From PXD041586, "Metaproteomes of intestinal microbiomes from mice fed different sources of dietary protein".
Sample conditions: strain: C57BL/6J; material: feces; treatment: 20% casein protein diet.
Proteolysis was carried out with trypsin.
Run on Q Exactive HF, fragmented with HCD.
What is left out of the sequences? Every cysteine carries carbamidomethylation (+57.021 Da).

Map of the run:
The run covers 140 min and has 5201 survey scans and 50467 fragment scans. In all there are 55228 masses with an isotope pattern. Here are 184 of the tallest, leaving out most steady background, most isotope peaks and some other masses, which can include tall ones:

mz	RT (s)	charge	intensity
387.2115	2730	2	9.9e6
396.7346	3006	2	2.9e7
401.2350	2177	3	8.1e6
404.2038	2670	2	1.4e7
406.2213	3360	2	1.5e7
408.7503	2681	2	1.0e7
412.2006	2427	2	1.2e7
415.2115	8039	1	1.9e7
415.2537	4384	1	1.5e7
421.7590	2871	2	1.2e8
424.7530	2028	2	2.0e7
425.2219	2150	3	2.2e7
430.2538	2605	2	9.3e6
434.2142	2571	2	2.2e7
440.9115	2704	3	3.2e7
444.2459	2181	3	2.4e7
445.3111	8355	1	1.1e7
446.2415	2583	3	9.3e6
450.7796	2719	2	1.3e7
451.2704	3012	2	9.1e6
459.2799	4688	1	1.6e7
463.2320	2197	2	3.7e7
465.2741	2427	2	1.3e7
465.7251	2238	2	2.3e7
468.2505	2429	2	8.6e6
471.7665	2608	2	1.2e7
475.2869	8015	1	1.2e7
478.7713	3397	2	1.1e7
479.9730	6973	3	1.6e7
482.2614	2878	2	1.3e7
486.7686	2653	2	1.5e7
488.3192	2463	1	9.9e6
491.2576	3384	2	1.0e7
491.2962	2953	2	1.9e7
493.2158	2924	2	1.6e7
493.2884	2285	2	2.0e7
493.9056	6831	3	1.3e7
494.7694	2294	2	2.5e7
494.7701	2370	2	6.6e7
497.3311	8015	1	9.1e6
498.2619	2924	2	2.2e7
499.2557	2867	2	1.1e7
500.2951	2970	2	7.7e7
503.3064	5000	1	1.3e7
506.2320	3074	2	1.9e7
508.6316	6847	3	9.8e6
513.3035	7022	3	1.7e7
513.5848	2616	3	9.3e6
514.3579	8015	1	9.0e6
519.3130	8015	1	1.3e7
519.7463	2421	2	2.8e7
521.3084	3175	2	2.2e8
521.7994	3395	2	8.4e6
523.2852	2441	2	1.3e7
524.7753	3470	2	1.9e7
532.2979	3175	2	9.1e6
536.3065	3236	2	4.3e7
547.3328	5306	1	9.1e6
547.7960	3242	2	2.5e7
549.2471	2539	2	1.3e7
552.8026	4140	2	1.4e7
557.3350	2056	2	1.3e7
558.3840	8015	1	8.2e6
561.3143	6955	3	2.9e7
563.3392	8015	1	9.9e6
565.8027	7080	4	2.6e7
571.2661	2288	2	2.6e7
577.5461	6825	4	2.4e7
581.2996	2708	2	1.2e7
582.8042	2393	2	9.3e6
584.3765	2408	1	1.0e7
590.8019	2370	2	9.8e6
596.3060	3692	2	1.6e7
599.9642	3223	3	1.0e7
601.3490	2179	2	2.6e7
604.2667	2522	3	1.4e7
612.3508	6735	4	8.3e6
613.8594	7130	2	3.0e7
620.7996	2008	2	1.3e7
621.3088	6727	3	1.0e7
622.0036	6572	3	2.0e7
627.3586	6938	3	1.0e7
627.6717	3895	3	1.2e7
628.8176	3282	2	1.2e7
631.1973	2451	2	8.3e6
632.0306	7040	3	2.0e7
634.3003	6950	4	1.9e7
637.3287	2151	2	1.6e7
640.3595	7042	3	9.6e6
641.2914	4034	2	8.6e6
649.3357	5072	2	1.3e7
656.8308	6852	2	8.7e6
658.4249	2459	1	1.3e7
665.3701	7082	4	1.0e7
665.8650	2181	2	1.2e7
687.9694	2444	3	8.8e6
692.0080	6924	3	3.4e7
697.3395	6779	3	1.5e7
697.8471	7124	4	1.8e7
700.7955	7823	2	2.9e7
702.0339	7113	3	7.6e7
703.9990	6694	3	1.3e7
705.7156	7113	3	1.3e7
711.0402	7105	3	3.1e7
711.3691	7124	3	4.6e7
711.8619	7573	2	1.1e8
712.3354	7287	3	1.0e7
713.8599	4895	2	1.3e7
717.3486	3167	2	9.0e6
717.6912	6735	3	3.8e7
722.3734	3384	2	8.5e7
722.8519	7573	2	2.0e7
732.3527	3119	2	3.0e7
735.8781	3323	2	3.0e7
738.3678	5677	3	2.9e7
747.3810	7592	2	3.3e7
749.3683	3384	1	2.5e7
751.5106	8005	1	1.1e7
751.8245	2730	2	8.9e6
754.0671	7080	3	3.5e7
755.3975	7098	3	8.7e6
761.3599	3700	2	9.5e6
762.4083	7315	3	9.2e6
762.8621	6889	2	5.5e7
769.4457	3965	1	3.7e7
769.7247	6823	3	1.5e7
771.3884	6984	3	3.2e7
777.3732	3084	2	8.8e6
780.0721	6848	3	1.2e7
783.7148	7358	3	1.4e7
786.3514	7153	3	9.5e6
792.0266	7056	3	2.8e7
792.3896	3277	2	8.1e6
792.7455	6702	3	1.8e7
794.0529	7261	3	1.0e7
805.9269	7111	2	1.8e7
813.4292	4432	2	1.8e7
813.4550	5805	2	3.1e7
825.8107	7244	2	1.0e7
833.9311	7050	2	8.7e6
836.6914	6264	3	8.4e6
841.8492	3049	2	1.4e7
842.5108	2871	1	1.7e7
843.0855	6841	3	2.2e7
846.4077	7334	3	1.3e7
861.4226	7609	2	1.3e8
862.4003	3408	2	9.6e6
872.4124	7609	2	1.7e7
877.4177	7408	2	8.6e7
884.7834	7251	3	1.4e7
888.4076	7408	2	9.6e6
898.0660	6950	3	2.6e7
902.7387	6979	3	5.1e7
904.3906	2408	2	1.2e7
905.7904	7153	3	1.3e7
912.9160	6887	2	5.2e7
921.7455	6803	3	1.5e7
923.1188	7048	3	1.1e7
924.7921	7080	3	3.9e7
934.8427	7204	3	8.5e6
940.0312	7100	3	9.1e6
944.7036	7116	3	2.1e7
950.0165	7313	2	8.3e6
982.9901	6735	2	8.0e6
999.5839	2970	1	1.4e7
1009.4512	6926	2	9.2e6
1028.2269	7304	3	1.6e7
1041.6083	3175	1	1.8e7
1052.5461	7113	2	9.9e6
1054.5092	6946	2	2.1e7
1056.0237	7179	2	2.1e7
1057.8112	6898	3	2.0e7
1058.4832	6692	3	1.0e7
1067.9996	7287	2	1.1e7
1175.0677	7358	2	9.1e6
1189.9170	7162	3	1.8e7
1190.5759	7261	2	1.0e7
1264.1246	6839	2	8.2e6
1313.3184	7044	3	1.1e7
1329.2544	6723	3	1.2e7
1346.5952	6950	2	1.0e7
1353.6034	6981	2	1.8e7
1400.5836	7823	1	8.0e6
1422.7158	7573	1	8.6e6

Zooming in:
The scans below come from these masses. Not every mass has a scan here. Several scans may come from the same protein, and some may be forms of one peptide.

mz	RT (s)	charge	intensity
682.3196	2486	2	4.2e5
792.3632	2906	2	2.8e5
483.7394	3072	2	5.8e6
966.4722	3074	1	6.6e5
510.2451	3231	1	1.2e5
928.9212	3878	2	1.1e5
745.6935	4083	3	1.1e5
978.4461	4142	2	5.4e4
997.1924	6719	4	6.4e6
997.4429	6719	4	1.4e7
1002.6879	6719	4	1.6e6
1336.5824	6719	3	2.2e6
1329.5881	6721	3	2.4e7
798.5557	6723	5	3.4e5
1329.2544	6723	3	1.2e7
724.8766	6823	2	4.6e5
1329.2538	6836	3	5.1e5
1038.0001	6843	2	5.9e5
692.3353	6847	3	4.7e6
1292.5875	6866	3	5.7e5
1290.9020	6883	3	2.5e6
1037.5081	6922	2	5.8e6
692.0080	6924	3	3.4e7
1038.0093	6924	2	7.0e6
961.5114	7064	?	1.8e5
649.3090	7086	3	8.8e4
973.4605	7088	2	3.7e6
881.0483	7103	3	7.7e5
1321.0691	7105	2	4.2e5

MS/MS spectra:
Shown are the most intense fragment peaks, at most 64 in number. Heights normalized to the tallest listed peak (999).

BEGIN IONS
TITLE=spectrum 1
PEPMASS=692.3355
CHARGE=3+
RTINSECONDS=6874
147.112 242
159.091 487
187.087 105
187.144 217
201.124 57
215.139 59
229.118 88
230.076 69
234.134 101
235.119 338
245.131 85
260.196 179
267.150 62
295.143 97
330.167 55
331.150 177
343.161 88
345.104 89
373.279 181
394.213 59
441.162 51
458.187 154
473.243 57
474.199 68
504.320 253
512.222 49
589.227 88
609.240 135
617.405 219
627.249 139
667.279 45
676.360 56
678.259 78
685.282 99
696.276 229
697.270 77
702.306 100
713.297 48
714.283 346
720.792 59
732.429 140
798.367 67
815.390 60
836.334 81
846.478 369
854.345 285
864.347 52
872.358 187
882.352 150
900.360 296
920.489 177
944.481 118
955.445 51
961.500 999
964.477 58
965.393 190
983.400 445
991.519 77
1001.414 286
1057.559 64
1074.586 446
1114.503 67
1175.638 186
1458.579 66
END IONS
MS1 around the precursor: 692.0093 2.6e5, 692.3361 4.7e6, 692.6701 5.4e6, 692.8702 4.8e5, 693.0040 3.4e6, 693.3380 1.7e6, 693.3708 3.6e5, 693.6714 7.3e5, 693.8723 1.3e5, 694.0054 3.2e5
Marked peaks: y1 +K at 147.112, y2 +I at 260.196, y3 +L at 373.279, y3^2 at 187.144, y4 +M at 504.320, y5 +I at 617.405, y6 +D at 732.429, y7 +N at 846.478, y8 +D at 961.500, y9 +L at 1074.586, y10 +T at 1175.638, b2 +HP at 235.119, b4 +NY at 512.222, b5 +N[Deamidated] at 627.249, b6 +S at 714.283, b7 +W at 900.360, b8 +T at 1001.414, b9 +L at 1114.503, b12 +DND at 1458.579, y8-17 at 944.481, y9-17 at 1057.559, b3-18 at 331.150, b5-18 at 609.240, b6-18 at 696.276, b7-18 at 882.352, b8-18 at 983.400, b12-18^2 at 720.792, internal LD-28 at 201.124, internal TL at 215.139, internal LD at 229.118, internal DN at 230.076, internal IM at 245.131, internal TLD at 330.167, internal LDN at 343.161, internal DND at 345.104, internal LDND at 458.187, internal DIML at 473.243, internal NDIM at 474.199, immonium W at 159.091
Top hit: HPNYN[Deamidated]SWTLDNDIMLIK (confidence 0.98)
From: Anionic trypsin-2 (Prss2, P07146, Mus musculus)

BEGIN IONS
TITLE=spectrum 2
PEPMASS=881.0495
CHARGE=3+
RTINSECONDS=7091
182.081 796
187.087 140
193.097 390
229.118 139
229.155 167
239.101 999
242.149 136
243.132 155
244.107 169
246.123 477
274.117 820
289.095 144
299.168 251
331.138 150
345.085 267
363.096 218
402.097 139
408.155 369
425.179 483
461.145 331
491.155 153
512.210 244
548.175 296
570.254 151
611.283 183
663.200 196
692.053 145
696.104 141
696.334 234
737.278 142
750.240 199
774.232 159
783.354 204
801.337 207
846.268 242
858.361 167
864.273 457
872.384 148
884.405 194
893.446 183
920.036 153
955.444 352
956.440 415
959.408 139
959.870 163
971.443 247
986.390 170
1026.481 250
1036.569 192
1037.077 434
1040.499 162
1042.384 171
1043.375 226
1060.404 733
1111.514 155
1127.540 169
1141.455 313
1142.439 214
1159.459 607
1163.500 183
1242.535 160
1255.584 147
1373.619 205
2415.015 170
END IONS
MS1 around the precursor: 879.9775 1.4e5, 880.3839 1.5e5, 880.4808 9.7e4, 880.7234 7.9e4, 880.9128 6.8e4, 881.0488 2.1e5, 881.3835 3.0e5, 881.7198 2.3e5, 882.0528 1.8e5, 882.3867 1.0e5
Marked peaks: y1 +Y at 182.081, y2 +G at 239.101, y3 +W at 425.179, y4 +S at 512.210, y5 +V at 611.283, b3 +DSC at 363.096, b4 +Q at 491.155, b5 +G at 548.175, b6 +D at 663.200, b7 +S at 750.240, b9 +GG at 864.273, b11 +PV at 1060.404, b12 +V at 1159.459, b3-18 at 345.085, b9-18 at 846.268, b11-18 at 1042.384, b11-17 at 1043.375, b12-18 at 1141.455, b12-17 at 1142.439, internal LQ at 242.149, internal EL at 243.132, internal WG at 244.107, internal SW-28 at 246.123, internal SW at 274.117, internal CQ at 289.095, internal LQG at 299.168, internal SWG at 331.138, internal CQGD at 461.145
Top hit: DSCQGDSGGPVVCNGELQGIVSWGY (confidence 0.99)
From: Anionic trypsin-2 (Prss2, P07146, Mus musculus)

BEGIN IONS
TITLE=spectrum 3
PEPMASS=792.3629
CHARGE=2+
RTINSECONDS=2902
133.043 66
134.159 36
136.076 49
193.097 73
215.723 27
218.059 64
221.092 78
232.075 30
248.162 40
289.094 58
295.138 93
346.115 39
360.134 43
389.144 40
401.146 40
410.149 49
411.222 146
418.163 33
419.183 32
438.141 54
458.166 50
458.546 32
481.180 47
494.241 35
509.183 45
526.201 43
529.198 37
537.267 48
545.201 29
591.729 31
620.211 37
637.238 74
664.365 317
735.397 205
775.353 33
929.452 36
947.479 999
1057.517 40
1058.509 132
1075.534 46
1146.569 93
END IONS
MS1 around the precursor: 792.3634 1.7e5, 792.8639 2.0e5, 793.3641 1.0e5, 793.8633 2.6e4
Marked peaks: y2 +TK at 248.162, y3 +Y at 411.222, y6 +PGV at 664.365, y7 +A at 735.397, y9 +PD at 947.479, y10 +Q at 1075.534, y11 +A at 1146.569, b2 +GY at 221.092, b4 +GC at 438.141, b5 +A at 509.183, b6 +Q at 637.238, y10-18 at 1057.517, y10-17 at 1058.509, b6-17 at 620.211, a2 at 193.097, a4 at 410.149, internal GC at 218.059, internal CA at 232.075, internal GCA at 289.094, internal CAQ at 360.134, internal PDAPGV at 537.267, immonium C(cam) at 133.043, immonium Y at 136.076
Top hit: GYGCAQPDAPGVYTK (confidence 0.99)
From: Anionic trypsin-2 (Prss2, P07146, Mus musculus)

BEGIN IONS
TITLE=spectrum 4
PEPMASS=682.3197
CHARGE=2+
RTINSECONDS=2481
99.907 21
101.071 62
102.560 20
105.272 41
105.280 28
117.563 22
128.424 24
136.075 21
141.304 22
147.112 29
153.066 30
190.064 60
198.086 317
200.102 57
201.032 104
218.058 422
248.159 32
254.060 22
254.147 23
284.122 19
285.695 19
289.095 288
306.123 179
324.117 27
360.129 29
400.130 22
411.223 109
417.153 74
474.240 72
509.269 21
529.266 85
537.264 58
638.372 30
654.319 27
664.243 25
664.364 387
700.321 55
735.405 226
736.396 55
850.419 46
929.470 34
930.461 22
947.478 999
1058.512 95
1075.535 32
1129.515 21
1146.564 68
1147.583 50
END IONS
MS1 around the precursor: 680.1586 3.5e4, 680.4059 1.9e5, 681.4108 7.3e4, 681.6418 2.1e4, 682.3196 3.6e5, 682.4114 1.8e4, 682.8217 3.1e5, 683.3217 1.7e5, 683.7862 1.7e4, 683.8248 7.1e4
Relative to scan 3, the neutral mass is about 220.09 Da lighter. Shared peaks include that scan's y2, y3, y6, y7, y9, y10 and y11. Shifted by that mass: that scan's b4 to 218.058 (b2 here), b5 to 289.095 (b3 here), b6 to 417.153 (b4 here).
Marked peaks: y1 +K at 147.112, y2 +T at 248.159, y3 +Y at 411.223, y6 +PGV at 664.364, y7 +A at 735.405, y8 +D at 850.419, y9 +P at 947.478, y9^2 at 474.240, y10 +Q at 1075.535, y11 +A at 1146.564, b2 +GC at 218.058, b3 +A at 289.095, b4 +Q at 417.153, y9-18 at 929.470, y10-17 at 1058.512, y10-18^2 at 529.266, b4-17 at 400.130, a2 at 190.064, internal AQ at 200.102, internal PGV at 254.147, internal PDA at 284.122, internal CAQ at 360.129, internal PDAPGV at 537.264, immonium Q at 101.071, immonium Y at 136.075
Top hit: GCAQPDAPGVYTK (confidence 0.99)
From: Anionic trypsin-2 (Prss2, P07146, Mus musculus)

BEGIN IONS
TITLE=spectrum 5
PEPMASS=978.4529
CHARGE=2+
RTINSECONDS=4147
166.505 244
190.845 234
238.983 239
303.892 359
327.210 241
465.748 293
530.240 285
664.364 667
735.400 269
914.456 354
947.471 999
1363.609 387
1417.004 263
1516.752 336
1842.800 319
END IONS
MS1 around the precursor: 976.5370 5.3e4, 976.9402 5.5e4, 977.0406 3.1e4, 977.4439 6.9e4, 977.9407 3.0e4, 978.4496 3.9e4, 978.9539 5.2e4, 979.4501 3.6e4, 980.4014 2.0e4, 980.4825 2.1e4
Compared with scan 3, the neutral mass is about 372.18 Da heavier. The peaks in common include scan 3's y6, y7 and y9.
Marked peaks: y6 at 664.364, y7 +A at 735.400, y9 +PD at 947.471, y13 at 1363.609
Top hit: VSWGYGCAQPDAPGVYTK (confidence 0.60)
From: Anionic trypsin-2 (Prss2, P07146, Mus musculus), if the peptide is right

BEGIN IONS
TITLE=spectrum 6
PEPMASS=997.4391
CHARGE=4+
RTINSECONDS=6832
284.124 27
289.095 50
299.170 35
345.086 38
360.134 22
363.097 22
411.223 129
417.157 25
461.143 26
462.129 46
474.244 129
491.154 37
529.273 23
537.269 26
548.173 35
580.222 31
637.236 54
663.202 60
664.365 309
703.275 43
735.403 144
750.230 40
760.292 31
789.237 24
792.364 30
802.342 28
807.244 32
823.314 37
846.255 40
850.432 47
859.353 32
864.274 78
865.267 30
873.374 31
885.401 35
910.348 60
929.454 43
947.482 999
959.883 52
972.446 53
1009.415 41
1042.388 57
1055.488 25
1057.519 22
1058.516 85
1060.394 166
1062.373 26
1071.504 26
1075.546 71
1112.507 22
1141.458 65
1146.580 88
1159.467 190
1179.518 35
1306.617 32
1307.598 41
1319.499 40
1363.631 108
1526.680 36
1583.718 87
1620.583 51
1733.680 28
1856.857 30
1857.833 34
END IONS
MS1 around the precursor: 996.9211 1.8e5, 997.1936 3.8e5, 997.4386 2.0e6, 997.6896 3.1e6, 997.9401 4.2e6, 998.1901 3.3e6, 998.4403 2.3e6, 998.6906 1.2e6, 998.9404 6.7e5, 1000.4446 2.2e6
Against scan 2, the neutral mass is about 1345.60 Da heavier. Shared peaks include scan 2's b3, b4, b5, b6, b7, b9, b11 and b12.
Marked peaks: y3 +YTK at 411.223, y6 +PGV at 664.365, y7 +A at 735.403, y8 +D at 850.432, y9 +P at 947.482, y9^2 at 474.244, y10 +Q at 1075.546, y11 +A at 1146.580, y12 +C at 1306.617, y13 +G at 1363.631, y14 +Y at 1526.680, y15 +G at 1583.718, y15^2 at 792.364, y16^2 +W at 885.401, b3 +DSC at 363.097, b4 +Q at 491.154, b5 +G at 548.173, b6 +D at 663.202, b7 +S at 750.230, b8 +G at 807.244, b9 +G at 864.274, b11 +PV at 1060.394, b12 +V at 1159.467, b13 +C at 1319.499, b16 +N[Deamidated]GE at 1620.583, b17 +L at 1733.680, y10-18 at 1057.519, y10-17 at 1058.516, y10-18^2 at 529.273, b3-18 at 345.086, b8-18 at 789.237, b9-18 at 846.255, b11-18 at 1042.388, b12-18 at 1141.458, internal PDA at 284.124, internal CQ at 289.095, internal LQG at 299.170, internal CAQ at 360.134, internal GCAQ at 417.157, internal CQGD at 461.143, internal CN[Deamidated]GE at 462.129, internal PDAPGV at 537.269
Top hit: DSCQGDSGGPVVCN[Deamidated]GELQGIVSWGYGCAQPDAPGVYTK (confidence 0.95)
From: Anionic trypsin-2 (Prss2, P07146, Mus musculus)

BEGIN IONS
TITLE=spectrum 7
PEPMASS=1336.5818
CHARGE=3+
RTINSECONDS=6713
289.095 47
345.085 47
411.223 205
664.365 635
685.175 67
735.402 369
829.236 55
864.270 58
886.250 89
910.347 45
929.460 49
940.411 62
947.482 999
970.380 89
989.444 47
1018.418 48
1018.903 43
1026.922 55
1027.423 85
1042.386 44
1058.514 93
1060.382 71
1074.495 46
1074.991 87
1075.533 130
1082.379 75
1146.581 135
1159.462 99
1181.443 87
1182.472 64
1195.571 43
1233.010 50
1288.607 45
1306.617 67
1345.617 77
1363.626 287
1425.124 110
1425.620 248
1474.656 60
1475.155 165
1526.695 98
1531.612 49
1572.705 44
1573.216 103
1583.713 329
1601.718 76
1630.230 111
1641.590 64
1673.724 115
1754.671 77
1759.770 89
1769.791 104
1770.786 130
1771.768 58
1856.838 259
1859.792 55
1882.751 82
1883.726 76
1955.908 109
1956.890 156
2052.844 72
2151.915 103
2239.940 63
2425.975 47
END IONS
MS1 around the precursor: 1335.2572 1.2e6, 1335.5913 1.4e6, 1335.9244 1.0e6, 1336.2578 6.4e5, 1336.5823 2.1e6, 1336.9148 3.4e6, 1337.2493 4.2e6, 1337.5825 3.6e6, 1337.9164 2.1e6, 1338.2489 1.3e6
Relative to scan 6, this peptide measures about 21.00 Da heavier. Shared peaks include that scan's y7, y9, y10, y11, y12, y13, y14 and y15. Moved by the same mass: that scan's b16 to 1641.590, b17 to 1754.671.
Marked peaks: y3 +YTK at 411.223, y6 +PGV at 664.365, y7 +A at 735.402, y9 +PD at 947.482, y10 +Q at 1075.533, y11 +A at 1146.581, y12 +C at 1306.617, y13 +G at 1363.626, y14 +Y at 1526.695, y15 +G at 1583.713, y16 +W at 1769.791, y17 +S at 1856.838, y18 +V at 1955.908, y26^2 at 1425.124, y27^2 +V at 1474.656, y29^2 +PV at 1572.705, b9 at 864.270, b11 +PV at 1060.382, b12 +V at 1159.462, b16 at 1641.590, b17 +L at 1754.671, b18 +Q at 1882.751, b20 +GI at 2052.844, b21 +V at 2151.915, y9-18 at 929.460, y10-17 at 1058.514, y12-18 at 1288.607, y13-18 at 1345.617, b3-18 at 345.085, b11-18 at 1042.386, internal CQ at 289.095, y26^2 13C at 1425.620, y27^2 13C at 1475.155, y29^2 13C at 1573.216, y16 13C at 1770.786
Top hit: DSCQGDSGGPVVCNGELQGIVSWGYGCAQPDAPGVYTK with a sodium ion in place of a proton (+21.982 Da) (unlocalised) (confidence 0.90)
From: Anionic trypsin-2 (Prss2, P07146, Mus musculus)

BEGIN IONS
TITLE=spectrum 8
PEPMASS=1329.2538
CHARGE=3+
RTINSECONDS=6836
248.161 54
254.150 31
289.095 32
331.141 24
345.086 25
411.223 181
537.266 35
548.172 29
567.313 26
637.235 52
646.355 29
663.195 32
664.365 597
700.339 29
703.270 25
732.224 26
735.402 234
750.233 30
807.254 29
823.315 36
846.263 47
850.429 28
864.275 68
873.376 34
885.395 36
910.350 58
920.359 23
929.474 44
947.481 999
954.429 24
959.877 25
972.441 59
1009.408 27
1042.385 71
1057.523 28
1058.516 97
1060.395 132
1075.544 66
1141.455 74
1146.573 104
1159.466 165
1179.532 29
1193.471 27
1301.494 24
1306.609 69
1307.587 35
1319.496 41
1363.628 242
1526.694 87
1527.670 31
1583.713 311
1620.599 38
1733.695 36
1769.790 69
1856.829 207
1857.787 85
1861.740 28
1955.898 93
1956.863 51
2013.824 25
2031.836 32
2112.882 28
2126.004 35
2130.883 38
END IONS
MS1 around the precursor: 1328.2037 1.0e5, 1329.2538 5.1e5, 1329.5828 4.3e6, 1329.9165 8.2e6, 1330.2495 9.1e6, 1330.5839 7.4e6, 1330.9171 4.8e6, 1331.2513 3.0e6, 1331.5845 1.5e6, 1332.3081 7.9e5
Relative to scan 6, this peptide measures about 0.99 Da lighter. Recurring here: that scan's y9, y10, y11, y12, y13, y14, y15 and y16^2.
Marked peaks: y2 +TK at 248.161, y3 +Y at 411.223, y5 +GV at 567.313, y6 +P at 664.365, y7 +A at 735.402, y8 +D at 850.429, y9 +P at 947.481, y10 +Q at 1075.544, y11 +A at 1146.573, y12 +C at 1306.609, y13 +G at 1363.628, y14 +Y at 1526.694, y15 +G at 1583.713, y16 +W at 1769.790, y16^2 at 885.395, y17 +S at 1856.829, y18 +V at 1955.898, y20 +GI at 2126.004, b5 at 548.172, b6 +D at 663.195, b7 +S at 750.233, b8 +G at 807.254, b9 +G at 864.275, b11 +PV at 1060.395, b12 +V at 1159.466, b13 +C at 1319.496, y6-18 at 646.355, y9-18 at 929.474, y10-18 at 1057.523, y10-17 at 1058.516, b3-18 at 345.086, b7-18 at 732.224, b9-18 at 846.263, b11-18 at 1042.385, b12-18 at 1141.455, b13-18 at 1301.494, b20-17 at 2013.824, b21-17 at 2112.882, internal GPV at 254.150, internal CQ at 289.095, internal SWG at 331.141, internal PDAPGV at 537.266
Top hit: DSCQGDSGGPVVCNGELQGIVSWGYGCAQPDAPGVYTK (confidence 0.99)
From: Anionic trypsin-2 (Prss2, P07146, Mus musculus)

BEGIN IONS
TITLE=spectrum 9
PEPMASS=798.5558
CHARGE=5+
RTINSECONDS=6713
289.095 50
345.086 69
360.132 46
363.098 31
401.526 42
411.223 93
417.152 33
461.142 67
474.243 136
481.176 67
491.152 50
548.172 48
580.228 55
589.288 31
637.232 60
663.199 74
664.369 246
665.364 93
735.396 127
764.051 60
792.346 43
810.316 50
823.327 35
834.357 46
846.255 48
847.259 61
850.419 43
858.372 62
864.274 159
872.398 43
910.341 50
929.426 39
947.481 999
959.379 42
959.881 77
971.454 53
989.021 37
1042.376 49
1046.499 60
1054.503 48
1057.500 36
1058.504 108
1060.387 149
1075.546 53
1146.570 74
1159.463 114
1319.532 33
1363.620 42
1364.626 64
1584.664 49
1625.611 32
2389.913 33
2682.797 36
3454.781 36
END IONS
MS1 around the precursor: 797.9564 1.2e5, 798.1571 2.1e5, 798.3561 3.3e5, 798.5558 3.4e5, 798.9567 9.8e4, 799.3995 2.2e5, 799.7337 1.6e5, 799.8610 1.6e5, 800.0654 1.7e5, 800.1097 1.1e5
Marked peaks: y3 +YTK at 411.223, y6 +PGV at 664.369, y7 +A at 735.396, y8 +D at 850.419, y9 +P at 947.481, y9^2 at 474.243, y10 +Q at 1075.546, y11 +A at 1146.570, y13 +GC at 1363.620, y15^2 +GY at 792.346, b3 +DSC at 363.098, b4 +Q at 491.152, b5 +G at 548.172, b6 +D at 663.199, b9 +SGG at 864.274, b11 +PV at 1060.387, b12 +V at 1159.463, y10-17 at 1058.504, y20-18^2 at 1054.503, b3-18 at 345.086, b9-18 at 846.255, b9-17 at 847.259, b11-18 at 1042.376, internal CQ at 289.095, internal CAQ at 360.132, internal GCAQ at 417.152, internal CQGD at 461.142, y13 13C at 1364.626
Top hit: DSCQGDSGGPVVCNGELQGIVSWGYGCAQPDAPGVYTK at M+3 (confidence 0.80) / DSCQGDSGGPVVCN[Deamidated]GELQGIVSWGYGCAQPDAPGVYTK at M+2 (confidence 0.05)
From: Anionic trypsin-2 (Prss2, P07146, Mus musculus)

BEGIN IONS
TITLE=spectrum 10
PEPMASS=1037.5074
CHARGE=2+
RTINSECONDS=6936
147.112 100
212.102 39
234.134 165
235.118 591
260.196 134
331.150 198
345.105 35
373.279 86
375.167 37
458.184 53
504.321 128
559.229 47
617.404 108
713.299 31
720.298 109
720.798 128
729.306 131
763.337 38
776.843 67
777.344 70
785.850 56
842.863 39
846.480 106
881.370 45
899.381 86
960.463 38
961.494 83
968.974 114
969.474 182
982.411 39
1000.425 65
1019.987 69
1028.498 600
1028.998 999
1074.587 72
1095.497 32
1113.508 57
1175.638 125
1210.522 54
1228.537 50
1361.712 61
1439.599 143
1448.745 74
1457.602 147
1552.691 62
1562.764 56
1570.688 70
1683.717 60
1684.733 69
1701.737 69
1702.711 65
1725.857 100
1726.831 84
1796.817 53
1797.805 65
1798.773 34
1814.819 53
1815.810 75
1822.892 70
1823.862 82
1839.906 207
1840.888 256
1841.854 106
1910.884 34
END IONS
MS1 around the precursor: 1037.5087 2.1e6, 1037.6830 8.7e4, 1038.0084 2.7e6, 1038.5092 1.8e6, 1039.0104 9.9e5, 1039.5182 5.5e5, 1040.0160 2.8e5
Relative to scan 1, this peptide measures about 0.98 Da lighter. The peaks in common include that scan's y2, y3, y4, y5, y7, y8, y9 and y10. Moved by the same mass: scan 1's b6 to 713.299, b7 to 899.381, b8 to 1000.425, b9 to 1113.508, b12 to 1457.602.
Marked peaks: y1 +K at 147.112, y2 +I at 260.196, y3 +L at 373.279, y4 +M at 504.321, y5 +I at 617.404, y7 +ND at 846.480, y8 +D at 961.494, y9 +L at 1074.587, y10 +T at 1175.638, y11 +W at 1361.712, y12 +S at 1448.745, y13 +N at 1562.764, y14 +Y at 1725.857, y15 +N at 1839.906, y16^2 +P at 968.974, b2 +HP at 235.118, b6 at 713.299, b7 +W at 899.381, b8 +T at 1000.425, b9 +L at 1113.508, b10 +D at 1228.537, b12 +ND at 1457.602, b12^2 at 729.306, b13 +I at 1570.688, b13^2 at 785.850, b14 +M at 1701.737, b15 +L at 1814.819, y16-17^2 at 960.463, b3-18 at 331.150, b7-18 at 881.370, b8-18 at 982.411, b9-18 at 1095.497, b10-18 at 1210.522, b12-18 at 1439.599, b12-18^2 at 720.298, b12-17^2 at 720.798, b13-18 at 1552.691, b13-18^2 at 776.843, b13-17^2 at 777.344, b14-18 at 1683.717, b14-17^2 at 842.863, b15-18 at 1796.817, b15-17 at 1797.805, b16-17 at 1910.884, precursor-18^2 at 1028.498, precursor-17^2 at 1028.998, internal PN at 212.102, internal DND at 345.105, internal PNY at 375.167, internal LDND at 458.184, y16^2 13C at 969.474, b14-18 13C at 1684.733, b15 13C at 1815.810
Top hit: HPNYNSWTLDNDIMLIK (confidence 0.99)
From: Anionic trypsin-2 (Prss2, P07146, Mus musculus)

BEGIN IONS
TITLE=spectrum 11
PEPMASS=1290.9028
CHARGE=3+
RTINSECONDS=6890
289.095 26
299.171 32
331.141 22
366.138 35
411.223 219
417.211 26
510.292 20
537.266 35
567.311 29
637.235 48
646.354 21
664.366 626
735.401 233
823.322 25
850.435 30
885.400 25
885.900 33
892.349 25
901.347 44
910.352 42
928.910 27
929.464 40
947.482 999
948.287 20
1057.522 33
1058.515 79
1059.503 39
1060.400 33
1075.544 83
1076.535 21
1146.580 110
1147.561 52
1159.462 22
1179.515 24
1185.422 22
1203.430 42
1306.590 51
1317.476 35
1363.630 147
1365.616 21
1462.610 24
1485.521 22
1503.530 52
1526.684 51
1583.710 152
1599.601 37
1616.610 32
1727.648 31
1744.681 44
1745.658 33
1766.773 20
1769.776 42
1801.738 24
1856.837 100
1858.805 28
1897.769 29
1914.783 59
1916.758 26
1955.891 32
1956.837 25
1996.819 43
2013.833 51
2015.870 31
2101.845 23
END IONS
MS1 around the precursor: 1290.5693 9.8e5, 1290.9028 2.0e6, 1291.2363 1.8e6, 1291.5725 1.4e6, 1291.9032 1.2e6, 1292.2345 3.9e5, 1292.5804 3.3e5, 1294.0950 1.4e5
Compared with scan 8, the neutral mass is about 115.05 Da lighter. Recurring here: scan 8's y12, y13, y14, y15, y16, y16^2, y17 and y18.
Marked peaks: y3 +YTK at 411.223, y4 +V at 510.292, y5 +G at 567.311, y6 +P at 664.366, y7 +A at 735.401, y8 +D at 850.435, y9 +P at 947.482, y10 +Q at 1075.544, y11 +A at 1146.580, y12 +C at 1306.590, y13 +G at 1363.630, y14 +Y at 1526.684, y15 +G at 1583.710, y16 +W at 1769.776, y16^2 at 885.400, y17 +S at 1856.837, y17^2 at 928.910, y18 +V at 1955.891, y6-18 at 646.354, y8-17^2 at 417.211, y9-18 at 929.464, y10-18 at 1057.522, y10-17 at 1058.515, internal CQ at 289.095, internal LQG at 299.171, internal SWG at 331.141, internal PDAPGV at 537.266, y16^2 13C at 885.900
Top hit: SCQGDSGGPVVCNGELQGIVSWGYGCAQPDAPGVYTK (confidence 0.90)
From: Anionic trypsin-2 (Prss2, P07146, Mus musculus)

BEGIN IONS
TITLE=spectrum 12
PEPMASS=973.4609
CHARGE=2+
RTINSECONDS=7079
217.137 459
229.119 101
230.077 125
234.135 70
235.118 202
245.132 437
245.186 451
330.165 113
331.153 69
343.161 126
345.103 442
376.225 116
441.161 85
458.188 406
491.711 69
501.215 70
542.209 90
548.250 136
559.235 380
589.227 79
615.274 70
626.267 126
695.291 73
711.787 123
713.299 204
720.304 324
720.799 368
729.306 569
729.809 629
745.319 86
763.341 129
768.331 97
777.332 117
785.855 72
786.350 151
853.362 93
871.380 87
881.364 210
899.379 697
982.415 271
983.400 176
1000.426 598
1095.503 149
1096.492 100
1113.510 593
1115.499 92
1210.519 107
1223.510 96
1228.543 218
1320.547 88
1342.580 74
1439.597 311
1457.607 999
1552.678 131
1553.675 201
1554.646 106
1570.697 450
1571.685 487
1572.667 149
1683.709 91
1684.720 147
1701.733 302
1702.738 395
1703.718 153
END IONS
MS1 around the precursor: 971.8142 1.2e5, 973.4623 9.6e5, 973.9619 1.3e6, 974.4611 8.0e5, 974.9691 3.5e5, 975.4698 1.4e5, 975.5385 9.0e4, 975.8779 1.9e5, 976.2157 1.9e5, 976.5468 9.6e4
Against scan 10, this peptide measures about 128.09 Da lighter. The peaks in common include scan 10's b8, b9, b10, b12, b12^2, b13, b13^2 and b14. Moved by the same mass: scan 10's y3 to 245.186 (y2 here), y4 to 376.225 (y3 here).
Marked peaks: y2 +LI at 245.186, y3 +M at 376.225, b2 +HP at 235.118, b5 +NYN at 626.267, b6 +S at 713.299, b7 +W at 899.379, b8 +T at 1000.426, b9 +L at 1113.510, b10 +D at 1228.543, b11 +N at 1342.580, b12 +D at 1457.607, b12^2 at 729.306, b13 +I at 1570.697, b13^2 at 785.855, b14 +M at 1701.733, b3-18 at 331.153, b6-18 at 695.291, b7-18 at 881.364, b8-18 at 982.415, b8-17 at 983.400, b8-18^2 at 491.711, b9-18 at 1095.503, b9-17 at 1096.492, b9-18^2 at 548.250, b10-18 at 1210.519, b12-18 at 1439.597, b12-18^2 at 720.304, b12-17^2 at 720.799, b13-18 at 1552.678, b13-17 at 1553.675, b13-17^2 at 777.332, b14-18 at 1683.709, a7 at 871.380, internal IM-28 at 217.137, internal LD at 229.119, internal DN at 230.077, internal IM at 245.132, internal TLD at 330.165, internal LDN at 343.161, internal DND at 345.103, internal LDND at 458.188, b12^2 13C at 729.809, b14-18 13C at 1684.720, b14 13C at 1702.738
Top hit: HPNYNSWTLDNDIMLI (confidence 0.99)
From: Anionic trypsin-2 (Prss2, P07146, Mus musculus)

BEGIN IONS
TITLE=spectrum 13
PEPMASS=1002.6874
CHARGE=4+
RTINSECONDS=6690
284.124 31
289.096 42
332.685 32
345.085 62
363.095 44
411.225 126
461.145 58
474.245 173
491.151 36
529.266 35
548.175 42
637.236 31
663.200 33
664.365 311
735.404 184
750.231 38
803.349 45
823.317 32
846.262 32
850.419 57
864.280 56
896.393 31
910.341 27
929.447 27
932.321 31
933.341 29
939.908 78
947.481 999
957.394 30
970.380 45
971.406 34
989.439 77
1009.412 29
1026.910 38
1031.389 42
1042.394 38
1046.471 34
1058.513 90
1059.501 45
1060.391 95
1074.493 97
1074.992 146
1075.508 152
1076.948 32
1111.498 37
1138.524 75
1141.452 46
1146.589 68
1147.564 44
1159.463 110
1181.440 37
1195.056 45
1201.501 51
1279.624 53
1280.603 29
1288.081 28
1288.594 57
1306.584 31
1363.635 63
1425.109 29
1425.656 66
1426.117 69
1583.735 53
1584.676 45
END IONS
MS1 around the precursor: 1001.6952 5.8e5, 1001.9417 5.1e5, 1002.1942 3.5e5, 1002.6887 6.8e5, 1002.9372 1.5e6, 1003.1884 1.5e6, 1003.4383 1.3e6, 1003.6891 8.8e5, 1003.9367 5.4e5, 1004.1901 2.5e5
Same neutral mass and time as scan 7, whose y3, y6, y7, y9, y11, y13, y15 and y26^2 recur. So this is probably the same peptide, though this scan can't settle it alone.
Marked peaks: no assignments
Top hit: no confident match

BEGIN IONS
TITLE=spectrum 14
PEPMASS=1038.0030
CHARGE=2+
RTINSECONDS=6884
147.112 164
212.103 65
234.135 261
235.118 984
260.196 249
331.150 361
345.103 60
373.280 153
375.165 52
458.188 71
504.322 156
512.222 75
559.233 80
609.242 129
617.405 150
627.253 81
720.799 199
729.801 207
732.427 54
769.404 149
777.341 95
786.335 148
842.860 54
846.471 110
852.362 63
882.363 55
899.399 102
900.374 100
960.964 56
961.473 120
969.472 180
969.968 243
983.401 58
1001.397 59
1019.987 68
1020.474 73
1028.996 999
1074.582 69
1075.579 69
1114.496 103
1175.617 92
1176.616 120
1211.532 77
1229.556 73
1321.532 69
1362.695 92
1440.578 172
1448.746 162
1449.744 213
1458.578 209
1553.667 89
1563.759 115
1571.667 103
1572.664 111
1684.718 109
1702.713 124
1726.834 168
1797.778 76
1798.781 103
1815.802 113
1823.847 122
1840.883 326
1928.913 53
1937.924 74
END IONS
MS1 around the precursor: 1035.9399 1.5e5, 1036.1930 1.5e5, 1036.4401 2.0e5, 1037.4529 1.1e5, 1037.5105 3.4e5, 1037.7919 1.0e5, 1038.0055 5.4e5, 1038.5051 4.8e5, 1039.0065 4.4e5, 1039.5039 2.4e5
Same neutral mass as scan 1, in a different charge state and at about the same time. Recurring here: scan 1's y2, y3, y4, y5, y6, y7, y9 and y10.
Marked peaks: y1 +K at 147.112, y2 +I at 260.196, y3 +L at 373.280, y4 +M at 504.322, y5 +I at 617.405, y6 +D at 732.427, y7 +N at 846.471, y9 +LD at 1074.582, y10 +T at 1175.617, y12 +SW at 1448.746, y13 +N[Deamidated] at 1563.759, y14 +Y at 1726.834, y15 +N at 1840.883, y16 +P at 1937.924, y16^2 at 969.472, b2 +HP at 235.118, b4 +NY at 512.222, b5 +N[Deamidated] at 627.253, b7 +SW at 900.374, b8 +T at 1001.397, b9 +L at 1114.496, b12 +DND at 1458.578, b12^2 at 729.801, b13 +I at 1571.667, b13^2 at 786.335, b14 +M at 1702.713, b15 +L at 1815.802, b16 +I at 1928.913, y15-17 at 1823.847, y16-17^2 at 960.964, b3-18 at 331.150, b5-18 at 609.242, b7-18 at 882.363, b8-18 at 983.401, b10-18 at 1211.532, b12-18 at 1440.578, b12-18^2 at 720.799, b13-18 at 1553.667, b13-18^2 at 777.341, b14-18 at 1684.718, b14-18^2 at 842.860, b15-18 at 1797.778, b15-17 at 1798.781, b15-18^2 at 899.399, precursor-18^2 at 1028.996, internal PN at 212.103, internal DND at 345.103, internal PNY at 375.165, internal LDND at 458.188, y16-17^2 13C at 961.473, y16^2 13C at 969.968, y9 13C at 1075.579, y10 13C at 1176.616, y12 13C at 1449.744, b13 13C at 1572.664
Top hit: HPNYN[Deamidated]SWTLDNDIMLIK (confidence 0.99)
From: Anionic trypsin-2 (Prss2, P07146, Mus musculus)

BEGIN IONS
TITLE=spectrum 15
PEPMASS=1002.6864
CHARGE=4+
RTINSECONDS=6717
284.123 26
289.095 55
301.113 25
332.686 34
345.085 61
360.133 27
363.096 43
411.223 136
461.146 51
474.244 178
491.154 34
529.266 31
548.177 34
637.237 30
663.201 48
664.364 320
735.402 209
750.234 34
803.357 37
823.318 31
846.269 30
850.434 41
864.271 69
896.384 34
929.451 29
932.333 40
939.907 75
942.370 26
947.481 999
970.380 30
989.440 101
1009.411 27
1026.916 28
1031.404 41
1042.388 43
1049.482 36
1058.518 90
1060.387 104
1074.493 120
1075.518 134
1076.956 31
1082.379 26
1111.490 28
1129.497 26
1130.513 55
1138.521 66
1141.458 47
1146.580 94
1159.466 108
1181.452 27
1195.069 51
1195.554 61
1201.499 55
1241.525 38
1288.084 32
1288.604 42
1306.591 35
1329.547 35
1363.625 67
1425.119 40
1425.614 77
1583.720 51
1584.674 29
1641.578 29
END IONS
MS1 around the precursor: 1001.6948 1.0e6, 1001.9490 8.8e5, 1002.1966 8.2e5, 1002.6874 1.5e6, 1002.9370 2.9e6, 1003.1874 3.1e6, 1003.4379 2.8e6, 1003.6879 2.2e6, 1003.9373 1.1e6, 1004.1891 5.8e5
Same neutral mass and time as scan 7, whose y7, y9, y10, y11, y12, y13, y15 and y26^2 are here too. So it is probably the same peptide, although on its own this scan gives no match.
Marked peaks: no assignments
Top hit: no peptide assigned

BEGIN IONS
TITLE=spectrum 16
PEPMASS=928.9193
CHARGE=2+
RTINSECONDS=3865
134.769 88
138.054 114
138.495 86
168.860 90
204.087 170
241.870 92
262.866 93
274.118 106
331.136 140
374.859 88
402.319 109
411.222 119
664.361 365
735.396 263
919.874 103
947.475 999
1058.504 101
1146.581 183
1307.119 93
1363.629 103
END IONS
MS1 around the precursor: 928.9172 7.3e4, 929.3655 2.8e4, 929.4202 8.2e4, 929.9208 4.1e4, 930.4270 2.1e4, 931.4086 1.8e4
Relative to scan 3, the neutral mass is about 273.11 Da heavier. The peaks in common include scan 3's y3, y6, y7, y9 and y11.
Marked peaks: y3 +YTK at 411.222, y6 +PGV at 664.361, y7 +A at 735.396, y9 +PD at 947.475, y11 +AQ at 1146.581, y13 +GC at 1363.629, b2 +SW at 274.118, b3 +G at 331.136, y10-17 at 1058.504
Top hit: SWGYGCAQPDAPGVYTK (confidence 0.99)
From: Anionic trypsin-2 (Prss2, P07146, Mus musculus)

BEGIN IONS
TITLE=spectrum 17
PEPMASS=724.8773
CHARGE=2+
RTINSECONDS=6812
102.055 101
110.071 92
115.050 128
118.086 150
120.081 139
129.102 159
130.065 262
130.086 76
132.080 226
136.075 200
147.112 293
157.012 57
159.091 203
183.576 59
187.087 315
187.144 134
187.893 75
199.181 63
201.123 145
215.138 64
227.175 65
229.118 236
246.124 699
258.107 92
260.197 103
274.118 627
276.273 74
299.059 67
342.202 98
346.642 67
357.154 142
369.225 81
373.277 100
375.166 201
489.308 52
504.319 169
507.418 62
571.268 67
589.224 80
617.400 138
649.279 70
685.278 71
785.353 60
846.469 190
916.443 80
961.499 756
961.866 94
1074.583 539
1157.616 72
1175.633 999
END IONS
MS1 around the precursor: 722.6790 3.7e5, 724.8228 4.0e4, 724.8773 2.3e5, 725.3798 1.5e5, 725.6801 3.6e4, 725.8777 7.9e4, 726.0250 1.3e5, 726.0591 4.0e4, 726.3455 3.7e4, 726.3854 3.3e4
Compared with scan 10, this peptide measures about 625.26 Da lighter. Recurring here: scan 10's y2, y3, y4, y5, y7, y8, y9 and y10. Shifted by that mass: that scan's b7 to 274.118 (b2 here), b8 to 375.166 (b3 here).
Marked peaks: y1 +K at 147.112, y2 +I at 260.197, y3 +L at 373.277, y4 +M at 504.319, y5 +I at 617.400, y7 +ND at 846.469, y8 +D at 961.499, y9 +L at 1074.583, y10 +T at 1175.633, b2 +SW at 274.118, b3 +T at 375.166, y1-18 at 129.102, y1-17 at 130.086, y10-18 at 1157.616, b3-18 at 357.154, a2 at 246.124, internal TL-28 at 187.144, internal LI-28 at 199.181, internal LD-28 at 201.123, internal TL at 215.138, internal LI at 227.175, internal LD at 229.118, immonium W at 159.091
Top hit: SWTLDNDIMLIK (confidence 0.99)
From: Anionic trypsin-2 (Prss2, P07146, Mus musculus)

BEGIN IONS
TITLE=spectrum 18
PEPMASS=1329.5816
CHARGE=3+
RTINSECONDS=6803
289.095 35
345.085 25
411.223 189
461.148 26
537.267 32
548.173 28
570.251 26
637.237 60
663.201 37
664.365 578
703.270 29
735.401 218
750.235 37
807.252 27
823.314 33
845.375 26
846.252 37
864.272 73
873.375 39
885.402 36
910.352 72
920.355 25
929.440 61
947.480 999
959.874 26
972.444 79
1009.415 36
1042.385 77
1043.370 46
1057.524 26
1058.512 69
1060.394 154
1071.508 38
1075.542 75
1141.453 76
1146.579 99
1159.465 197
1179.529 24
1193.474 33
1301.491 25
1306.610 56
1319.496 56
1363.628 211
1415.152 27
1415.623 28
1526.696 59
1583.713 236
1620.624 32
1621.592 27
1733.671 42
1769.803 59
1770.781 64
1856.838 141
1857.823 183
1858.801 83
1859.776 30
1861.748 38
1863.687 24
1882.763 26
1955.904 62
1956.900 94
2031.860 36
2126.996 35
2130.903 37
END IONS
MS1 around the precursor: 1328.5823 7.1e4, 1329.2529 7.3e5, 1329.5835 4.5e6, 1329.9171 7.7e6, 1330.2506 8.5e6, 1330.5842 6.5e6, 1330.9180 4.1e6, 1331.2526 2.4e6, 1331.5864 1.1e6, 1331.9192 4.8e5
The same neutral mass as scan 6, in a different charge state and at about the same time. Recurring here: scan 6's y9, y10, y11, y12, y13, y14, y15 and y16^2.
Marked peaks: y3 +YTK at 411.223, y6 +PGV at 664.365, y7 +A at 735.401, y9 +PD at 947.480, y10 +Q at 1075.542, y11 +A at 1146.579, y12 +C at 1306.610, y13 +G at 1363.628, y14 +Y at 1526.696, y15 +G at 1583.713, y16 +W at 1769.803, y16^2 at 885.402, y17 +S at 1856.838, y18 +V at 1955.904, b5 at 548.173, b6 +D at 663.201, b7 +S at 750.235, b8 +G at 807.252, b9 +G at 864.272, b11 +PV at 1060.394, b12 +V at 1159.465, b13 +C at 1319.496, b17 at 1733.671, b18 +Q at 1861.748, b20 +GI at 2031.860, b21 +V at 2130.903, y10-18 at 1057.524, y10-17 at 1058.512, b3-18 at 345.085, b11-18 at 1042.385, b11-17 at 1043.370, b12-18 at 1141.453, b13-18 at 1301.491, internal CQ at 289.095, internal CQGD at 461.148, internal PDAPGV at 537.267, y18 13C at 1956.900
Top hit: DSCQGDSGGPVVCN[Deamidated]GELQGIVSWGYGCAQPDAPGVYTK (confidence 0.90)
From: Anionic trypsin-2 (Prss2, P07146, Mus musculus)

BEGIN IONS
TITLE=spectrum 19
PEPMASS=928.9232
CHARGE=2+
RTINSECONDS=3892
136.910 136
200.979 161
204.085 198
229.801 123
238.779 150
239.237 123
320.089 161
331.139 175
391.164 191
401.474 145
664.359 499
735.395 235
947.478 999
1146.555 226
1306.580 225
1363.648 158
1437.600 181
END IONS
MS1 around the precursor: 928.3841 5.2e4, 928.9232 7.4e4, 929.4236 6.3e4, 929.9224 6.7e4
Same precursor as scan 16 and at about the same time. Shared peaks include scan 16's b3, y6, y7, y9 and y13.
Marked peaks: y6 at 664.359, y7 +A at 735.395, y9 +PD at 947.478, y11 +AQ at 1146.555, y12 +C at 1306.580, y13 +G at 1363.648, b3 +SWG at 331.139
Top hit: SWGYGCAQPDAPGVYTK (confidence 0.90)
From: Anionic trypsin-2 (Prss2, P07146, Mus musculus)

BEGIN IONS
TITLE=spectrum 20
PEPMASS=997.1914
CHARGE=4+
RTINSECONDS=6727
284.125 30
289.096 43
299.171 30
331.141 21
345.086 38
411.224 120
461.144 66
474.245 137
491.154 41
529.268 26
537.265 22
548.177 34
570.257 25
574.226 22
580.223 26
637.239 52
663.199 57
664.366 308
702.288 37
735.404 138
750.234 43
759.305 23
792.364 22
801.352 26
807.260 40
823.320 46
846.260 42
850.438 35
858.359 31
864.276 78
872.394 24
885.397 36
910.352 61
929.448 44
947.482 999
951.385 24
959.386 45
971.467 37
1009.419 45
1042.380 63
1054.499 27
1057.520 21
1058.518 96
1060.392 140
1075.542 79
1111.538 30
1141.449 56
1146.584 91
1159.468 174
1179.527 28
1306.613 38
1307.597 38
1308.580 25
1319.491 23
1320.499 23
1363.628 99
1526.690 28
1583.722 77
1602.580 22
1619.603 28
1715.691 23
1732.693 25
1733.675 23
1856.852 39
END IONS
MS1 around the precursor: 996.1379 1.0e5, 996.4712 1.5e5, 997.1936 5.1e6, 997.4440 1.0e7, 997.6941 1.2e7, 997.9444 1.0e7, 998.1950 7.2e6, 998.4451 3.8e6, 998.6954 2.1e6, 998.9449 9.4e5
Same neutral mass as scan 8, in a different charge state, but 2 min earlier. Recurring here: scan 8's y10, y11, y12, y13, y14, y15, y16^2 and y17.
Marked peaks: y3 +YTK at 411.224, y6 +PGV at 664.366, y7 +A at 735.404, y8 +D at 850.438, y9 +P at 947.482, y9^2 at 474.245, y10 +Q at 1075.542, y11 +A at 1146.584, y12 +C at 1306.613, y13 +G at 1363.628, y14 +Y at 1526.690, y15 +G at 1583.722, y15^2 at 792.364, y16^2 +W at 885.397, y17 +S at 1856.852, b4 at 491.154, b5 +G at 548.177, b6 +D at 663.199, b7 +S at 750.234, b8 +G at 807.260, b9 +G at 864.276, b11 +PV at 1060.392, b12 +V at 1159.468, b13 +C at 1319.491, b16 +NGE at 1619.603, b17 +L at 1732.693, y10-18 at 1057.520, y10-17 at 1058.518, y10-18^2 at 529.268, y20-18^2 at 1054.499, b3-18 at 345.086, b9-18 at 846.260, b11-18 at 1042.380, b12-18 at 1141.449, b16-17 at 1602.580, b17-17 at 1715.691, internal PDA at 284.125, internal CQ at 289.096, internal LQG at 299.171, internal SWG at 331.141, internal CQGD at 461.144, internal PDAPGV at 537.265, b13 13C at 1320.499
Top hit: DSCQGDSGGPVVCNGELQGIVSWGYGCAQPDAPGVYTK (confidence 0.99)
From: Anionic trypsin-2 (Prss2, P07146, Mus musculus)

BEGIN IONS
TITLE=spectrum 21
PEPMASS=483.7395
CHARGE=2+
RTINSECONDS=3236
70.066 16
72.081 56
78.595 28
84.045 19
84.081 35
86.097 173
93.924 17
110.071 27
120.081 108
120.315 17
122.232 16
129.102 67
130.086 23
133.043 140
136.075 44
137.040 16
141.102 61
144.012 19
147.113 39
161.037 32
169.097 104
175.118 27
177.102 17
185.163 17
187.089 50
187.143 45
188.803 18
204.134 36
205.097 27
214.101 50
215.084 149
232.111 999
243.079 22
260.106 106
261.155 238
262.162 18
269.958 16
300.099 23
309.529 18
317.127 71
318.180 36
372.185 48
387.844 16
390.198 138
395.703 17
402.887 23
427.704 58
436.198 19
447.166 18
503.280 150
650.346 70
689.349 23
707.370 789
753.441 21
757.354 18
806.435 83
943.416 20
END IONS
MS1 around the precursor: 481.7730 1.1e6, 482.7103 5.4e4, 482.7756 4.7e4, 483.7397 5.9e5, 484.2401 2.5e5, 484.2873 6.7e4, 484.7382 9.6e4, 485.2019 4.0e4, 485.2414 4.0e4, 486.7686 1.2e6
Marked peaks: y1 +K at 147.113, y2 +G at 204.134, y3 +G at 261.155, y4 +E at 390.198, y5 +L at 503.280, y6 +F at 650.346, y7 +G at 707.370, y8 +V at 806.435, b2 +CV at 260.106, b3 +G at 317.127, y1-18 at 129.102, y1-17 at 130.086, y4-18 at 372.185, y4-17^2 at 187.089, y7-18 at 689.349, a1 at 133.043, a2 at 232.111, internal GF-28 at 177.102, internal GF at 205.097, internal GFL at 318.180, immonium V at 72.081, immonium E-18 at 84.045, immonium K-17 at 84.081, immonium L/I at 86.097, immonium F at 120.081
Top hit: CVGFLEGGK (confidence 0.99)
From: Anionic trypsin-2 (Prss2, P07146, Mus musculus) (or a close relative)

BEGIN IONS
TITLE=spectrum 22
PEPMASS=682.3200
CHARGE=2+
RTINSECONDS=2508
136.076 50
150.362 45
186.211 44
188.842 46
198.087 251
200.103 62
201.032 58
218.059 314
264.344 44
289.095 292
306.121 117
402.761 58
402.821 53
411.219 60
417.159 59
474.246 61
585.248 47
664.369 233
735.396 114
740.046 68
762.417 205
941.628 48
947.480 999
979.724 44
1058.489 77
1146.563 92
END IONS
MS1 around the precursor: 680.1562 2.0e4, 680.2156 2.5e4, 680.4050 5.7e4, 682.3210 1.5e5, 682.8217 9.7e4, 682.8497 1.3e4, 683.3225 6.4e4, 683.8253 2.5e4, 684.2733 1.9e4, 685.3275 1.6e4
The same precursor as scan 4 and at about the same time. Recurring here: that scan's b3, b4, y3, y6, y7, y9, y9^2 and y11.
Marked peaks: y3 +YTK at 411.219, y6 +PGV at 664.369, y7 +A at 735.396, y9 +PD at 947.480, y9^2 at 474.246, y11 +AQ at 1146.563, b2 +GC at 218.059, b3 +A at 289.095, b4 +Q at 417.159, internal AQ at 200.103, immonium Y at 136.076
Top hit: GCAQPDAPGVYTK (confidence 0.99)
From: Anionic trypsin-2 (Prss2, P07146, Mus musculus)

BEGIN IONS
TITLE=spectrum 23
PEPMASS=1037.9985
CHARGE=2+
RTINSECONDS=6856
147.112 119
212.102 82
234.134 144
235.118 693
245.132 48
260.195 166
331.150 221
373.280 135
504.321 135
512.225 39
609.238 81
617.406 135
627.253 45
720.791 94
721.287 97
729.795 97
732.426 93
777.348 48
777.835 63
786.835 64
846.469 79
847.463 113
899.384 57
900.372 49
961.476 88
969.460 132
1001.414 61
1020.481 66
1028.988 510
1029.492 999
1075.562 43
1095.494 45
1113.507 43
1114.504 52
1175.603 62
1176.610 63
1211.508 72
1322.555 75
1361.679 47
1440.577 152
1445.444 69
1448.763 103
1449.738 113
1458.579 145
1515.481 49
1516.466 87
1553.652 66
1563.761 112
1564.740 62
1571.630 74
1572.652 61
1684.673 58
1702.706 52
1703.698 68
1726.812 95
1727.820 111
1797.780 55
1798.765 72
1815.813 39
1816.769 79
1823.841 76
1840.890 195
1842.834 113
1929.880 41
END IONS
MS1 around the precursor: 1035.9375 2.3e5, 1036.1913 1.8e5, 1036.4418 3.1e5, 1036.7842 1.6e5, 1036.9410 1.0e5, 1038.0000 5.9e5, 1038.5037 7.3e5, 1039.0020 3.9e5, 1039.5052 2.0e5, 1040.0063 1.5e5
Same neutral mass as scan 1, at another charge and at about the same time. A modification may sit on another residue here, which would move the fragments between the two sites. Recurring here: scan 1's b4, b12, y1, y2, y3, y4, y5 and y6.
Marked peaks: y1 +K at 147.112, y2 +I at 260.195, y3 +L at 373.280, y4 +M at 504.321, y5 +I at 617.406, y6 +D at 732.426, y7 +N[Deamidated] at 847.463, y9 +LD at 1075.562, y10 +T at 1176.610, y12 +SW at 1449.738, y13 +N at 1563.761, y14 +Y at 1726.812, y15 +N at 1840.890, y16^2 +P at 969.460, b2 +HP at 235.118, b4 +NY at 512.225, b7 +NSW at 899.384, b9 +TL at 1113.507, b12 +DN[Deamidated]D at 1458.579, b12^2 at 729.795, b14 +IM at 1702.706, b15 +L at 1815.813, y15-17 at 1823.841, b3-18 at 331.150, b5-17 at 609.238, b9-18 at 1095.494, b10-17 at 1211.508, b12-18 at 1440.577, b12-18^2 at 720.791, b12-17^2 at 721.287, b13-18 at 1553.652, b13-18^2 at 777.348, b13-17^2 at 777.835, b14-18 at 1684.673, b15-18 at 1797.780, b15-17 at 1798.765, precursor-18^2 at 1028.988, precursor-17^2 at 1029.492, internal PN at 212.102, internal IM at 245.132, b9 13C at 1114.504, b14 13C at 1703.698, y14 13C at 1727.820
Top hit: HPNYNSWTLDN[Deamidated]DIMLIK (confidence 0.90) / HPNYN[Deamidated]SWTLDNDIMLIK (confidence 0.05)
From: Anionic trypsin-2 (Prss2, P07146, Mus musculus)

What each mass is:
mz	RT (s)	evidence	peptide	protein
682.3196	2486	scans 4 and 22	GCAQPDAPGVYTK	Prss2
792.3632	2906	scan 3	GYGCAQPDAPGVYTK	Prss2
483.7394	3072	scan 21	CVGFLEGGK	Prss2 (or a close relative)
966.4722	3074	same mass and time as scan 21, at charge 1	CVGFLEGGK	Prss2 (or a close relative)
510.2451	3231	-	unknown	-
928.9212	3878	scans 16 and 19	SWGYGCAQPDAPGVYTK	Prss2
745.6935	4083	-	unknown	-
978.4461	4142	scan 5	VSWGYGCAQPDAPGVYTK (uncertain)	Prss2, if the peptide is right
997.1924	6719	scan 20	DSCQGDSGGPVVCNGELQGIVSWGYGCAQPDAPGVYTK	Prss2
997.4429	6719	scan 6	DSCQGDSGGPVVCN[Deamidated]GELQGIVSWGYGCAQPDAPGVYTK	Prss2
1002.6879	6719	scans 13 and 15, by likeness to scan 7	DSCQGDSGGPVVCNGELQGIVSWGYGCAQPDAPGVYTK, carrying a sodium ion in place of a proton (+21.982 Da) at an undetermined site	Prss2
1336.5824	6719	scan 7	DSCQGDSGGPVVCNGELQGIVSWGYGCAQPDAPGVYTK and a sodium ion in place of a proton (+21.982 Da), position not fixed by the fragments	Prss2
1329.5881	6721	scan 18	DSCQGDSGGPVVCN[Deamidated]GELQGIVSWGYGCAQPDAPGVYTK	Prss2
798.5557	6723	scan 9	DSCQGDSGGPVVCNGELQGIVSWGYGCAQPDAPGVYTK at M+3 (uncertain)	Prss2
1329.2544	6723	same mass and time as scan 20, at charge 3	DSCQGDSGGPVVCNGELQGIVSWGYGCAQPDAPGVYTK	Prss2
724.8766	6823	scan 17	SWTLDNDIMLIK	Prss2
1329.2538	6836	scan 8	DSCQGDSGGPVVCNGELQGIVSWGYGCAQPDAPGVYTK	Prss2
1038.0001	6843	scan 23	HPNYNSWTLDN[Deamidated]DIMLIK (site uncertain)	Prss2
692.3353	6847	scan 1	HPNYN[Deamidated]SWTLDNDIMLIK	Prss2
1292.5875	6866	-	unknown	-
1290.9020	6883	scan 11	SCQGDSGGPVVCNGELQGIVSWGYGCAQPDAPGVYTK	Prss2
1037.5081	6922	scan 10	HPNYNSWTLDNDIMLIK	Prss2
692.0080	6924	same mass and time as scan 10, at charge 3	HPNYNSWTLDNDIMLIK	Prss2
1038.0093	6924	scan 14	HPNYN[Deamidated]SWTLDNDIMLIK	Prss2
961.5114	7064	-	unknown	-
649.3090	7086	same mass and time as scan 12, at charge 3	HPNYNSWTLDNDIMLI	Prss2
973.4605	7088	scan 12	HPNYNSWTLDNDIMLI	Prss2
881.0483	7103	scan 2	DSCQGDSGGPVVCNGELQGIVSWGY	Prss2
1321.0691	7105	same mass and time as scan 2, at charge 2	DSCQGDSGGPVVCNGELQGIVSWGY	Prss2

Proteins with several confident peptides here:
- Scans 1, 2, 3, 4, 6, 7, 8, 9, 10, 11, 12, 14, 16, 17, 18, 19, 20, 21, 22 and 23: 10 peptides of Anionic trypsin-2 (Prss2, P07146, Mus musculus). These scans cover residues 96-112 and 185-231 of its 246 residues. 1 of the peptides could also come from a close relative. Scan 5 may belong here too.